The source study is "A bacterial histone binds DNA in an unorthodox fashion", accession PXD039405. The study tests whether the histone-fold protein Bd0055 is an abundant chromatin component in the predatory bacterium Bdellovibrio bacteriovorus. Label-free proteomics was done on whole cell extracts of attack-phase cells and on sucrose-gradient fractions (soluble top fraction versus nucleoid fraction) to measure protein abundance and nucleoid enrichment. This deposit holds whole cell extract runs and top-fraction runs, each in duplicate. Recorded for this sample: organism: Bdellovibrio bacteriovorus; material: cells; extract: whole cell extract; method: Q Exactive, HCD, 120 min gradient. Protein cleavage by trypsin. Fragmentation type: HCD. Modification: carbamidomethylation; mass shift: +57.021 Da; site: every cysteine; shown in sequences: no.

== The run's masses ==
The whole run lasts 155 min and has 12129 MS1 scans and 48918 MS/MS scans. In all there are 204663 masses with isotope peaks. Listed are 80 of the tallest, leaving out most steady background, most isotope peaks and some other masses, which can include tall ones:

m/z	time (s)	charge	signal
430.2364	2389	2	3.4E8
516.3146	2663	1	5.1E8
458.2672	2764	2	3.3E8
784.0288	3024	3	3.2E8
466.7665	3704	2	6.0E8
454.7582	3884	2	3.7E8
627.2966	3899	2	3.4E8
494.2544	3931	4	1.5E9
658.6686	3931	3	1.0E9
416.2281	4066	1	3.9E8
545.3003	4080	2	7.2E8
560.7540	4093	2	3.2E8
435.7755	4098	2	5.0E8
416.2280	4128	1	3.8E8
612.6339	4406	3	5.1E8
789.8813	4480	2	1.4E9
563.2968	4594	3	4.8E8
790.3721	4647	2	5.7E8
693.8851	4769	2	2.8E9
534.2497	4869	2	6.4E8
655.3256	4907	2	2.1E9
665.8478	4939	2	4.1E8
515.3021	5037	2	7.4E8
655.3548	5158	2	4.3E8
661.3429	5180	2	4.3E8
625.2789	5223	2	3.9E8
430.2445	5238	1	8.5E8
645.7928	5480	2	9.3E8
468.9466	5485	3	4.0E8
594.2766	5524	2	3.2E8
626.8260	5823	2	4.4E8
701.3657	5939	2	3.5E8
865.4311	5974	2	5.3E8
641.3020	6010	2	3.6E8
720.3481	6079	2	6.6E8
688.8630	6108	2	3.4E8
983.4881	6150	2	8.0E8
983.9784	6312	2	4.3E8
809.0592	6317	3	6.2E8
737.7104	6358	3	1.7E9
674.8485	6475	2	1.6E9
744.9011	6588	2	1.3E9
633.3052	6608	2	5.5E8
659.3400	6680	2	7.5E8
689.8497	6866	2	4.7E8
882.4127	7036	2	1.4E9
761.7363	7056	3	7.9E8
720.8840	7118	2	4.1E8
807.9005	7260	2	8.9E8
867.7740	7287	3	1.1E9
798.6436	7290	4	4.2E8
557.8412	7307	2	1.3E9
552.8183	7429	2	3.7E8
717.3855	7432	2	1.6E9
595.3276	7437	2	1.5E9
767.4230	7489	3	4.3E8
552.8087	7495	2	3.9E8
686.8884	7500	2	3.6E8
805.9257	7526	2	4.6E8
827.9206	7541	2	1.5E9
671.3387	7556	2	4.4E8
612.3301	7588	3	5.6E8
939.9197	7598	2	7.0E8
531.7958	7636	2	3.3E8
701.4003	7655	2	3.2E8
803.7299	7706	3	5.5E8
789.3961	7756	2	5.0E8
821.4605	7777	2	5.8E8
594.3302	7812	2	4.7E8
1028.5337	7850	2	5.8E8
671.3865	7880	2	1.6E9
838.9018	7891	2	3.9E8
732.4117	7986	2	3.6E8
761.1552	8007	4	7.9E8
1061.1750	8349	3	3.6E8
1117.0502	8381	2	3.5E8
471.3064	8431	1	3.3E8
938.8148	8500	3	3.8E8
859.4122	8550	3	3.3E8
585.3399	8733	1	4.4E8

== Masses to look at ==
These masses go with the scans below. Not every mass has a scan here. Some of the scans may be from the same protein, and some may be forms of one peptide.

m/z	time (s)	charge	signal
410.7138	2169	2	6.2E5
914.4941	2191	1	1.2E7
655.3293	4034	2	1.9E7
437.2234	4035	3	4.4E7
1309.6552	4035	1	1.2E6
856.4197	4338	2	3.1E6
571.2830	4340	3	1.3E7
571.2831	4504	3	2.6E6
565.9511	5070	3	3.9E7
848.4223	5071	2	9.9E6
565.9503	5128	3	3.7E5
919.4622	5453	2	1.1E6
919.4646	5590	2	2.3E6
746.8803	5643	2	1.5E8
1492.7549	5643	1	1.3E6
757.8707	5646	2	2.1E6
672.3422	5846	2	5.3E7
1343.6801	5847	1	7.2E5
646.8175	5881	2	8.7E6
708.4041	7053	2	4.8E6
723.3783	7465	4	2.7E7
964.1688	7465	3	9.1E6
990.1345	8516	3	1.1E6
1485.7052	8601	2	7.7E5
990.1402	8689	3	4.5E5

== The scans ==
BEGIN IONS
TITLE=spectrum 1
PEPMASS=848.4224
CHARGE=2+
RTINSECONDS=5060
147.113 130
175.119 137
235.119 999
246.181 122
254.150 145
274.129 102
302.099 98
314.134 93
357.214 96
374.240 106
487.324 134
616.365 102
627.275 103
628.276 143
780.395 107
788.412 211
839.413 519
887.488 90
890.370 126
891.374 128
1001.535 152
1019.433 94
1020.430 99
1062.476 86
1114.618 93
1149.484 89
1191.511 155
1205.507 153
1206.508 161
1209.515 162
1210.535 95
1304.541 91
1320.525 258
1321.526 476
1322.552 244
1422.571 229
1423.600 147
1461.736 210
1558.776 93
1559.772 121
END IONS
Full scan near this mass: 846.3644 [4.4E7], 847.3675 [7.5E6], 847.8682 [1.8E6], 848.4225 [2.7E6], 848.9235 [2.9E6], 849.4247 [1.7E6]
Top hit: HPSEMLNVGDEIQVK
How sure: firm, 99%
Runners-up: none
Protein: Small ribosomal subunit protein bS1 (rpsA, Q6MP05)
Peak labels:
  147.113 y1
  235.119 b2
  246.181 y2
  302.099 GDE internal
  314.134 PSE internal
  357.214 y3-NH3
  374.240 y3
  487.324 y4
  616.365 y5
  788.412 y7
  839.413 precursor-H2O 2+
  887.488 y8
  1001.535 y9
  1062.476 b10-H2O
  1114.618 y10
  1191.511 b11-H2O
  1209.515 b11
  1461.736 y13
  1558.776 y14
  1559.772 y14 M+1

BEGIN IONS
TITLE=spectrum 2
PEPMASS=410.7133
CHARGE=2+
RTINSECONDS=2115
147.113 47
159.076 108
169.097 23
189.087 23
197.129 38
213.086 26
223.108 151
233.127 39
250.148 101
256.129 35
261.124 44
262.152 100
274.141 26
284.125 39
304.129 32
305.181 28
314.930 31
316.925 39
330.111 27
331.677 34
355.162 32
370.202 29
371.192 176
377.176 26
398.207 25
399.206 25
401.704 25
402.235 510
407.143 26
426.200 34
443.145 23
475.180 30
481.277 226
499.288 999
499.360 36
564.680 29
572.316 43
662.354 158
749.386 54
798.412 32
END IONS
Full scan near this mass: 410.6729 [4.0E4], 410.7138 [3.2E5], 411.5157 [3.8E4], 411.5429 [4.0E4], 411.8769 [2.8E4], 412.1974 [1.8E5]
Top hit: ASYPPGTK
How sure: firm, 99%
Runners-up: none
Protein: Small ribosomal subunit protein bS1 (rpsA, Q6MP05)
Peak labels:
  147.113 y1
  159.076 b2
  233.127 YP-CO internal
  250.148 y5 2+
  256.129 PGT internal
  261.124 YP internal
  304.129 b3-H2O
  305.181 y3
  331.677 y6 2+
  401.704 precursor-H2O 2+
  402.235 y4
  481.277 y5-H2O
  499.288 y5
  662.354 y6
  749.386 y7

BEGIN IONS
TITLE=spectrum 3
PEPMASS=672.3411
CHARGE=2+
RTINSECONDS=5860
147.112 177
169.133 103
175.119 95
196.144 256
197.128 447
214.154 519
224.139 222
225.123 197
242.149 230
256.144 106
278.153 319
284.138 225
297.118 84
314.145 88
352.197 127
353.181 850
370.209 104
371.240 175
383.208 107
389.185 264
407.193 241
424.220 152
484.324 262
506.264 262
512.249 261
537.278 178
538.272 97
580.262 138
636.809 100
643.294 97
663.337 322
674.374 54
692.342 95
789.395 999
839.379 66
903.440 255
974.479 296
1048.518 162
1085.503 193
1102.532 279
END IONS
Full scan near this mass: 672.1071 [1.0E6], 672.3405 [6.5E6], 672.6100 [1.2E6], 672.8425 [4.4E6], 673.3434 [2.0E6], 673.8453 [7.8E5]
Top hit: QLQANPWVEMK
How sure: firm, 99%
Runners-up: none
Protein: Small ribosomal subunit protein bS1 (rpsA, Q6MP05)
Peak labels:
  147.112 y1
  214.154 a2
  224.139 b2-H2O
  225.123 b2-NH3
  242.149 b2
  256.144 PW-CO internal
  278.153 y2
  284.138 PW internal
  314.145 QAN internal
  352.197 b3-H2O
  353.181 b3-NH3
  370.209 b3
  383.208 PWV internal
  389.185 y3-H2O
  407.193 y3
  424.220 b4-NH3
  506.264 y4
  512.249 PWVE internal
  537.278 b5-H2O
  643.294 PWVEM internal
  663.337 precursor-H2O 2+
  692.342 y5
  789.395 y6
  903.440 y7
  974.479 y8
  1048.518 b9-H2O
  1085.503 y9-NH3
  1102.532 y9

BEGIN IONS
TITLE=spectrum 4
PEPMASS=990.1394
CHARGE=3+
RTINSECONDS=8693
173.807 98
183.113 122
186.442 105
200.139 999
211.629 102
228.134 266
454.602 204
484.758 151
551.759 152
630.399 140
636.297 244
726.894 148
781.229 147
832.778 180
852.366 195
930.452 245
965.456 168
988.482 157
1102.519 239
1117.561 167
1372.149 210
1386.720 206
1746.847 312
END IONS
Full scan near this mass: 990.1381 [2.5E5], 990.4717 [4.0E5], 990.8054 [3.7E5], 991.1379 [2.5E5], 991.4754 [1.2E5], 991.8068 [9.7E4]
Top hit: NITDYGAFIDLGGMDGLLHITDMSWGR
How sure: tentative, 60%
Runners-up: none
Protein: Small ribosomal subunit protein bS1 (rpsA, Q6MP05), if the peptide is right
Peak labels:
  200.139 a2
  228.134 b2
  551.759 y9 2+
  636.297 y5
  852.366 y7
  965.456 y8
  1102.519 y9
  1117.561 y20 2+

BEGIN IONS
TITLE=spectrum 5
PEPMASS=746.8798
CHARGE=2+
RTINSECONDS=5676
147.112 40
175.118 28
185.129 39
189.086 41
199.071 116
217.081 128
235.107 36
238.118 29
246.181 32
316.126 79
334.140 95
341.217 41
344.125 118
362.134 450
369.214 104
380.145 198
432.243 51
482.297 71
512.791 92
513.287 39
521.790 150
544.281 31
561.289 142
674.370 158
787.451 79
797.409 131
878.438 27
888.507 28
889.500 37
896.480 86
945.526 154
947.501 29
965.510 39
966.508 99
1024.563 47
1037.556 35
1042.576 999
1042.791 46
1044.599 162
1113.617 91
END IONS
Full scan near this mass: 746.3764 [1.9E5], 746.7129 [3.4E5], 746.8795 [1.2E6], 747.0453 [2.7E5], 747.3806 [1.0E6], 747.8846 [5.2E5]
Top hit: ESYAPGTIIEGEVK
How sure: firm, 99%
Runners-up: none
Protein: Small ribosomal subunit protein bS1 (rpsA, Q6MP05)
Peak labels:
  147.112 y1
  189.086 a2
  199.071 b2-H2O
  217.081 b2
  235.107 YA internal
  246.181 y2
  362.134 b3-H2O
  369.214 PGTI internal
  380.145 b3
  432.243 y4
  482.297 PGTII internal
  512.791 y10-H2O 2+
  513.287 y10-NH3 2+
  521.790 y10 2+
  561.289 y5
  674.370 y6
  787.451 y7
  888.507 y8
  945.526 y9
  1024.563 y10-H2O
  1042.576 y10
  1113.617 y11

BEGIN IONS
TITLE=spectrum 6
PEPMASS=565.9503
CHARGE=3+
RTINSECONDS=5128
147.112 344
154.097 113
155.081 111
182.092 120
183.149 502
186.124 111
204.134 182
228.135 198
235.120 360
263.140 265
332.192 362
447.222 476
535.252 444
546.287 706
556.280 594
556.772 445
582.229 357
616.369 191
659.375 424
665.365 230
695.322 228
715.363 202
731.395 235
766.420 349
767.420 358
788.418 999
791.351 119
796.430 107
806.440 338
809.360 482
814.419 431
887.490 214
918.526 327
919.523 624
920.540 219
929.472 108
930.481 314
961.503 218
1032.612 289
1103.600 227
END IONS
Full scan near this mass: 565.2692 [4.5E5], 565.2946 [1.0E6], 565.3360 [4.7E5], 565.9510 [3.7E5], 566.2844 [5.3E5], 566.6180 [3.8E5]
The same neutral mass as scan 1, at another charge. The peaks in common include that scan's b2, y1, y5, y7 and y8.
Top hit: HPSEMLNVGDEIQVK
How sure: firm, 99%
Runners-up: none
Protein: Small ribosomal subunit protein bS1 (rpsA, Q6MP05)
Peak labels:
  147.112 y1
  235.120 b2
  582.229 b5
  616.369 y5
  695.322 b6
  731.395 y6
  788.418 y7
  791.351 b7-H2O
  809.360 b7
  887.490 y8

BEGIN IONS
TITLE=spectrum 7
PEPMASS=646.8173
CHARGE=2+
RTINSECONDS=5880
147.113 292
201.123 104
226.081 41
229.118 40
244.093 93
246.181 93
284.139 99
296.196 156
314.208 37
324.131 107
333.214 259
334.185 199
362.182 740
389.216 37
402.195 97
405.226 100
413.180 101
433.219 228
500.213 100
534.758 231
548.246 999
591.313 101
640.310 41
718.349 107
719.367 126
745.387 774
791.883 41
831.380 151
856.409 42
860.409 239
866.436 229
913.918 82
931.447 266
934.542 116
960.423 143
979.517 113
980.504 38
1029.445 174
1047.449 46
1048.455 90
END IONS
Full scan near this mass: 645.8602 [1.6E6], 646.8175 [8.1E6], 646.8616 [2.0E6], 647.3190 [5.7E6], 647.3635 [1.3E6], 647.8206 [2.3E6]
Top hit: [Gln->pyro-Glu]-QLHADPWESVK
How sure: firm, 99%
Runners-up: none
Protein: Small ribosomal subunit protein bS1 (rpsA, Q6MP05)
Peak labels:
  147.113 y1
  246.181 y2
  284.139 PW internal
  324.131 HAD internal
  333.214 y3
  334.185 a3
  362.182 b3
  405.226 a4
  413.180 PWE internal
  433.219 b4
  500.213 PWES internal
  534.758 y9 2+
  548.246 b5
  745.387 y6
  831.380 b7
  860.409 y7
  931.447 y8
  960.423 b8
  1029.445 b9-H2O
  1047.449 b9

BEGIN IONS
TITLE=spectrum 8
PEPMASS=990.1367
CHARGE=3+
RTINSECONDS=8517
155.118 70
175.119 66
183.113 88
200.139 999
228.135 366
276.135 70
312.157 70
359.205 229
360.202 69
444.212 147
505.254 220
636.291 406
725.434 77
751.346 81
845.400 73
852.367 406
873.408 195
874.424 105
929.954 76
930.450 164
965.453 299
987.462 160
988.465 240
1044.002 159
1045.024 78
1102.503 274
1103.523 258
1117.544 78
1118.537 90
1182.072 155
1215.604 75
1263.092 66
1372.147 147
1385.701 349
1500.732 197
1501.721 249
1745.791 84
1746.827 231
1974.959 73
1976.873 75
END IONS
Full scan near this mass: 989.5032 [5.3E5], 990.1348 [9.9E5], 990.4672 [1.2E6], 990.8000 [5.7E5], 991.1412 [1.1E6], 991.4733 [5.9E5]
Top hit: NITDYGAFIDLGGMDGLLHITDMSWGR
How sure: firm, 99%
Runners-up: none
Protein: Small ribosomal subunit protein bS1 (rpsA, Q6MP05)
Peak labels:
  175.119 y1
  200.139 a2
  228.135 b2
  276.135 GAF internal
  312.157 b3-NH3
  444.212 b4
  505.254 y4
  636.291 y5
  852.367 y7
  873.408 y16 2+
  929.954 y17 2+
  930.450 y17 2+ M+1
  965.453 y8
  987.462 y18 2+
  1044.002 y19 2+
  1102.503 y9
  1117.544 y20 2+
  1215.604 y10
  1263.092 y23 2+
  1385.701 y12
  1500.732 y13
  1745.791 y16

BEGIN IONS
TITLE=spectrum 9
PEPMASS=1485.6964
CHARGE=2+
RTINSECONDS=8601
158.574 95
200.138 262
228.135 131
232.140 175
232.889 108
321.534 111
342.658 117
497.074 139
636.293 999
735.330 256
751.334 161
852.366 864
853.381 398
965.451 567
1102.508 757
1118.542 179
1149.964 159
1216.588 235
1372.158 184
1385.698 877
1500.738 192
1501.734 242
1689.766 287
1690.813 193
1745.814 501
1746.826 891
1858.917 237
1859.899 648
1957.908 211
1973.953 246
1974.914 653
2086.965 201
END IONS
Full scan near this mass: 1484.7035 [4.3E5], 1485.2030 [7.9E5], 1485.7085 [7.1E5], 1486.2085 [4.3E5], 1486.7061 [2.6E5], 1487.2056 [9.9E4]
Top hit: NITDYGAFIDLGGMDGLLHITDMSWGR at M+2
How sure: good, 90%
Runners-up: none
Protein: Small ribosomal subunit protein bS1 (rpsA, Q6MP05)
Peak labels:
  200.138 a2
  228.135 b2
  232.140 y2
  636.293 y5
  735.330 b7
  852.366 y7
  965.451 y8
  1102.508 y9
  1385.698 y12
  1500.738 y13
  1501.734 y13 M+1
  1745.814 y16
  1746.826 y16 M+1
  1858.917 y17

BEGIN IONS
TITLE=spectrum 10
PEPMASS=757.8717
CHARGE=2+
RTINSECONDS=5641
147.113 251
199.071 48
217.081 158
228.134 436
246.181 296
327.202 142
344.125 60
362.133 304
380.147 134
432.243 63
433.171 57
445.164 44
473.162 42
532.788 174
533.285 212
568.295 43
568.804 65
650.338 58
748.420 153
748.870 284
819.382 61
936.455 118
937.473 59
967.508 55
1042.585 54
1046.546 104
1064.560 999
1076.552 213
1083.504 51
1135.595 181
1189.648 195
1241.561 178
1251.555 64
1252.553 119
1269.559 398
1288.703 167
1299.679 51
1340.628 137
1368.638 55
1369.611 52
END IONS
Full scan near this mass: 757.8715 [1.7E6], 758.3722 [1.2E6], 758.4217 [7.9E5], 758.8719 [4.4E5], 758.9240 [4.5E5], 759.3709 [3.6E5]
Against scan 5, this peptide measures about 21.98 Da heavier. The peaks in common include that scan's b2, b3, y1, y2 and y4. Moved by the same mass, divided by the ion's charge: scan 5's y9 to 967.508, y10 to 1064.560, y10 2+ to 532.788, y11 to 1135.595.
Top hit: ESYAPGTIIEGEVK + a sodium ion in place of a proton (+21.982 Da) (site open)
How sure: good, 90%
Runners-up: none
Protein: Small ribosomal subunit protein bS1 (rpsA, Q6MP05)
Peak labels:
  147.113 y1
  199.071 b2-H2O
  217.081 b2
  246.181 y2
  362.133 b3-H2O
  380.147 b3
  432.243 y4
  433.171 b4-H2O
  532.788 y10 2+
  533.285 y10 2+ M+1
  568.295 y11 2+
  748.870 precursor-H2O 2+
  819.382 b8
  967.508 y9
  1046.546 y10-H2O
  1064.560 y10
  1083.504 b10
  1135.595 y11
  1241.561 a12
  1251.555 b12-H2O
  1269.559 b12
  1340.628 a13
  1368.638 b13

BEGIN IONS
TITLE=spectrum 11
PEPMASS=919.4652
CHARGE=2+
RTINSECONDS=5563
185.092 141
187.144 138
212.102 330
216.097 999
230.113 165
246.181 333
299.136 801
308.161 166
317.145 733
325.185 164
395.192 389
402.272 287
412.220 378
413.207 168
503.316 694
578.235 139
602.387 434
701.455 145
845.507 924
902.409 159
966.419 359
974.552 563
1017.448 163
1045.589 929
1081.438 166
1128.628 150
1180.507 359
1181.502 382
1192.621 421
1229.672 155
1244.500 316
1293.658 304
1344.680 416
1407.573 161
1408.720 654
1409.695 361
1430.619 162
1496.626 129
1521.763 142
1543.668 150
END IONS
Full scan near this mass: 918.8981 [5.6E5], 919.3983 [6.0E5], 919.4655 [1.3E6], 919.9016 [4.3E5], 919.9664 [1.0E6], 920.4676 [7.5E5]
Top hit: SQTLDTM[Oxidation]AEGSVVTGVVK
How sure: firm, 99%
Runners-up: none
Protein: Small ribosomal subunit protein bS1 (rpsA, Q6MP05)
Peak labels:
  216.097 b2
  246.181 y2
  299.136 b3-H2O
  317.145 b3
  402.272 y4
  412.220 b4-H2O
  413.207 b4-NH3
  503.316 y5
  602.387 y6
  701.455 y7
  845.507 y9
  974.552 y10
  1045.589 y11
  1128.628 y12-CH4SO
  1192.621 y12
  1229.672 y13-CH4SO
  1293.658 y13
Probably co-isolated: QTLSYYDQM[Oxidation]LNECR/2 at m/z 918.90, with b2 230.113, y4 578.235, y8 1081.438, y9 1244.500, y10 1407.573

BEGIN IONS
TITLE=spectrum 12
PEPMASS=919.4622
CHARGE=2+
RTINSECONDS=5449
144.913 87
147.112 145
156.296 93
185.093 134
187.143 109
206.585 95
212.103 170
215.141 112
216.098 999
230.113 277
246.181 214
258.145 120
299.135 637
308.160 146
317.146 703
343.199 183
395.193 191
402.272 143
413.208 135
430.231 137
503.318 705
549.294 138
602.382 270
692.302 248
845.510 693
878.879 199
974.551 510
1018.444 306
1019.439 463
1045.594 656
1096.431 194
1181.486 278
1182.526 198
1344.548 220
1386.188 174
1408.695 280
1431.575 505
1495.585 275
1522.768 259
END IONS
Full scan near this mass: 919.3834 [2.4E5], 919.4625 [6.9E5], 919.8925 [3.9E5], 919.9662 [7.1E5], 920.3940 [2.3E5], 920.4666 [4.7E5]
Same precursor as scan 11, but 2 min earlier. Recurring here: that scan's b3, y2, y4, y5, y6, y9, y10 and y11.
Top hit: SQTLDTM[Oxidation]AEGSVVTGVVK
How sure: firm, 99%
Runners-up: none
Protein: Small ribosomal subunit protein bS1 (rpsA, Q6MP05)
Peak labels:
  147.112 y1
  187.143 TL-CO internal
  212.103 QT-H2O internal
  215.141 TL internal
  216.098 b2
  230.113 QT internal
  246.181 y2
  258.145 VTG internal
  299.135 b3-H2O
  317.146 b3
  343.199 QTL internal
  402.272 y4
  413.208 b4-NH3
  430.231 b4
  503.318 y5
  602.382 y6
  845.510 y9
  974.551 y10
  1045.594 y11
  1408.695 y14

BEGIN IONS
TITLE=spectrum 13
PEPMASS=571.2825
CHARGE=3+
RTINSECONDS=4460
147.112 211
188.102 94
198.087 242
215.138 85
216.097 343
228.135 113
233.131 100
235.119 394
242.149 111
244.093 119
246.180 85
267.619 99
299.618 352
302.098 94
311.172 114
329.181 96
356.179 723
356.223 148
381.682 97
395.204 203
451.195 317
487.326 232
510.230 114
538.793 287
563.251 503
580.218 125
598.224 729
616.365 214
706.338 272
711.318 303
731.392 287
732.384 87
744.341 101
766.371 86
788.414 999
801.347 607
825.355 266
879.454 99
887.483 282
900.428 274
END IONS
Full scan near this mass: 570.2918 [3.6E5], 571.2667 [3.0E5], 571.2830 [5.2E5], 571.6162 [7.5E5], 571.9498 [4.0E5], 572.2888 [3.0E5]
Compared with scan 1, this peptide measures about 16.00 Da heavier. Recurring here: that scan's b2, y1, y2, y4, y5, y7 and y8.
Top hit: HPSEM[Oxidation]LNVGDEIQVK
How sure: firm, 99%
Runners-up: none
Protein: Small ribosomal subunit protein bS1 (rpsA, Q6MP05)
Peak labels:
  147.112 y1
  228.135 LN internal
  235.119 b2
  242.149 IQ internal
  246.180 y2
  299.618 b5 2+
  302.098 GDE internal
  451.195 b4
  487.326 y4
  580.218 b5-H2O
  598.224 b5
  616.365 y5
  711.318 b6
  731.392 y6
  788.414 y7
  825.355 b7
  887.483 y8

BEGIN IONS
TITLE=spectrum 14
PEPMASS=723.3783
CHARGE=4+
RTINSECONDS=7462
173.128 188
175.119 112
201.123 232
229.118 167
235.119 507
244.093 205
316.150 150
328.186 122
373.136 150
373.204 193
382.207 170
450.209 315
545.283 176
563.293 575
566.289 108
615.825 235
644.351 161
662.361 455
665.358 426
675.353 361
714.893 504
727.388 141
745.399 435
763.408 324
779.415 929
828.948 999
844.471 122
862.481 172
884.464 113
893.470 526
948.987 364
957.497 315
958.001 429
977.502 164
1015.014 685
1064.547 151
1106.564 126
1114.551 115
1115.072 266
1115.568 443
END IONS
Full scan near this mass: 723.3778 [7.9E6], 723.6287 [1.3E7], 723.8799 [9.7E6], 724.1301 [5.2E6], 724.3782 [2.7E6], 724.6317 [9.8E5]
Top hit: HPSQIVTVDQEVEVVVLEVDTENRR
How sure: firm, 99%
Runners-up: none
Protein: Small ribosomal subunit protein bS1 (rpsA, Q6MP05)
Peak labels:
  173.128 VT-CO internal
  175.119 y1
  201.123 VT internal
  229.118 EV internal
  235.119 b2
  244.093 DQ internal
  316.150 TVD internal
  328.186 VEV internal
  373.136 DQE internal
  373.204 b7-H2O 2+
  382.207 b7 2+
  450.209 b4
  545.283 b5-H2O
  563.293 b5
  566.289 y9 2+
  615.825 y10 2+
  644.351 b6-H2O
  662.361 b6
  665.358 y11 2+
  675.353 y5
  714.893 y12 2+
  745.399 b7-H2O
  763.408 b7
  779.415 y13 2+
  828.948 y14 2+
  844.471 b8-H2O
  862.481 b8
  884.464 y15-H2O 2+
  893.470 y15 2+
  948.987 y16-NH3 2+
  957.497 y16 2+
  958.001 y16 2+ M+1
  977.502 b9
  1015.014 y17 2+
  1064.547 y18 2+
  1106.564 y19-NH3 2+
  1114.551 y9-NH3
  1115.072 y19 2+
  1115.568 y19 2+ M+1

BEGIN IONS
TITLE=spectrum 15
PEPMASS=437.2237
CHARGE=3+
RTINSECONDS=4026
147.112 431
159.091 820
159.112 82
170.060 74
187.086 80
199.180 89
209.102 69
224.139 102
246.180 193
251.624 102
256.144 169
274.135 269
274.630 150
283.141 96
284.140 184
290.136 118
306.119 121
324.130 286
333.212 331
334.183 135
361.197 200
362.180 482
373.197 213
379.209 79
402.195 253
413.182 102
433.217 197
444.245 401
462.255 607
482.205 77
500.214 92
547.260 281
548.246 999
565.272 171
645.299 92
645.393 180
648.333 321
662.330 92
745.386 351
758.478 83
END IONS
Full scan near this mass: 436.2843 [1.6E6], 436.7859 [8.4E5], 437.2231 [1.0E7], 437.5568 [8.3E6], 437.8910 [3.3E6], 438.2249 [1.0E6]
Compared with scan 7, the neutral mass is about 17.03 Da heavier. The peaks in common include scan 7's y1, y2, y3 and y6. Shifted by that mass: that scan's b3 to 379.209, b5 to 565.272.
Top hit: QLHADPWESVK
How sure: firm, 99%
Runners-up: none
Protein: Small ribosomal subunit protein bS1 (rpsA, Q6MP05)
Peak labels:
  147.112 y1
  159.091 imm. W
  209.102 HA internal
  224.139 b2-H2O
  246.180 y2
  256.144 PW-CO internal
  274.135 b5-H2O 2+
  283.141 b5 2+
  284.140 PW internal
  324.130 HAD internal
  333.212 y3
  361.197 b3-H2O
  362.180 b3-NH3
  373.197 y6 2+
  379.209 b3
  413.182 PWE internal
  433.217 b4-NH3
  444.245 y4-H2O
  462.255 y4
  500.214 PWES internal
  547.260 b5-H2O
  548.246 b5-NH3
  565.272 b5
  645.299 b6-NH3
  648.333 y5
  662.330 b6
  745.386 y6

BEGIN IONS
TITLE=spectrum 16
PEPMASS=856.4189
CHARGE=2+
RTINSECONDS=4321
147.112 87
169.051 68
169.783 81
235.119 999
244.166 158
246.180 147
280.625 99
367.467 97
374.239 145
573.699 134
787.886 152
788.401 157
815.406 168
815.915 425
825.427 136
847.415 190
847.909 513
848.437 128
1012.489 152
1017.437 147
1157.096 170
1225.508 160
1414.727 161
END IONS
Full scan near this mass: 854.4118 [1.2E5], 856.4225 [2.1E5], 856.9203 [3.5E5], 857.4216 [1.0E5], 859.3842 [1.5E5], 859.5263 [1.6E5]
Same neutral mass as scan 13, at another charge, but 2 min earlier. Recurring here: scan 13's b2, y1, y2 and y7.
Top hit: HPSEM[Oxidation]LNVGDEIQVK
How sure: firm, 99%
Runners-up: none
Protein: Small ribosomal subunit protein bS1 (rpsA, Q6MP05)
Peak labels:
  147.112 y1
  235.119 b2
  246.180 y2
  374.239 y3
  787.886 y14 2+
  788.401 y7
  847.415 precursor-H2O 2+
  847.909 precursor-NH3 2+
  1225.508 b11

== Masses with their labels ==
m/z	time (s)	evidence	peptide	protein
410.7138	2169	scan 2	ASYPPGTK	rpsA
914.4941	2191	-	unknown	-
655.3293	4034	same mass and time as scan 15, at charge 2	QLHADPWESVK	rpsA
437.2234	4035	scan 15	QLHADPWESVK	rpsA
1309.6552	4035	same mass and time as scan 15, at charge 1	QLHADPWESVK	rpsA
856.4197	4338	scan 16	HPSEM[Oxidation]LNVGDEIQVK	rpsA
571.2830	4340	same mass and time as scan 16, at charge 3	HPSEM[Oxidation]LNVGDEIQVK	rpsA
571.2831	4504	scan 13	HPSEM[Oxidation]LNVGDEIQVK	rpsA
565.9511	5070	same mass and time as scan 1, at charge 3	HPSEMLNVGDEIQVK	rpsA
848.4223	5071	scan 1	HPSEMLNVGDEIQVK	rpsA
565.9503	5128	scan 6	HPSEMLNVGDEIQVK	rpsA
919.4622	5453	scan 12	SQTLDTM[Oxidation]AEGSVVTGVVK	rpsA
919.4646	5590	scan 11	SQTLDTM[Oxidation]AEGSVVTGVVK	rpsA
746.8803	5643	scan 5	ESYAPGTIIEGEVK	rpsA
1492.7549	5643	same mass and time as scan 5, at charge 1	ESYAPGTIIEGEVK	rpsA
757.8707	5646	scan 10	ESYAPGTIIEGEVK, carrying a sodium ion in place of a proton (+21.982 Da) at an undetermined site	rpsA
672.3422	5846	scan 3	QLQANPWVEMK	rpsA
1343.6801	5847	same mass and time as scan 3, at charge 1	QLQANPWVEMK	rpsA
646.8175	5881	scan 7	[Gln->pyro-Glu]-QLHADPWESVK	rpsA
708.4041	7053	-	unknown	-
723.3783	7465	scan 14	HPSQIVTVDQEVEVVVLEVDTENRR	rpsA
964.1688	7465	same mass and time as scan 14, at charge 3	HPSQIVTVDQEVEVVVLEVDTENRR	rpsA
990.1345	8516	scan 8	NITDYGAFIDLGGMDGLLHITDMSWGR	rpsA
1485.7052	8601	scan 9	NITDYGAFIDLGGMDGLLHITDMSWGR at M+2	rpsA
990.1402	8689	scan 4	NITDYGAFIDLGGMDGLLHITDMSWGR (uncertain)	rpsA, if the peptide is right

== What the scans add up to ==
- Scans 1, 2, 3, 5, 6, 7, 8, 9, 10, 11, 12, 13, 14, 15 and 16: 8 peptides of Small ribosomal subunit protein bS1 (rpsA, Q6MP05). These scans cover residues 216-260, 263-277, 294-312, 350-374 and 381-405 of its 595 residues. Scan 4 may belong here too.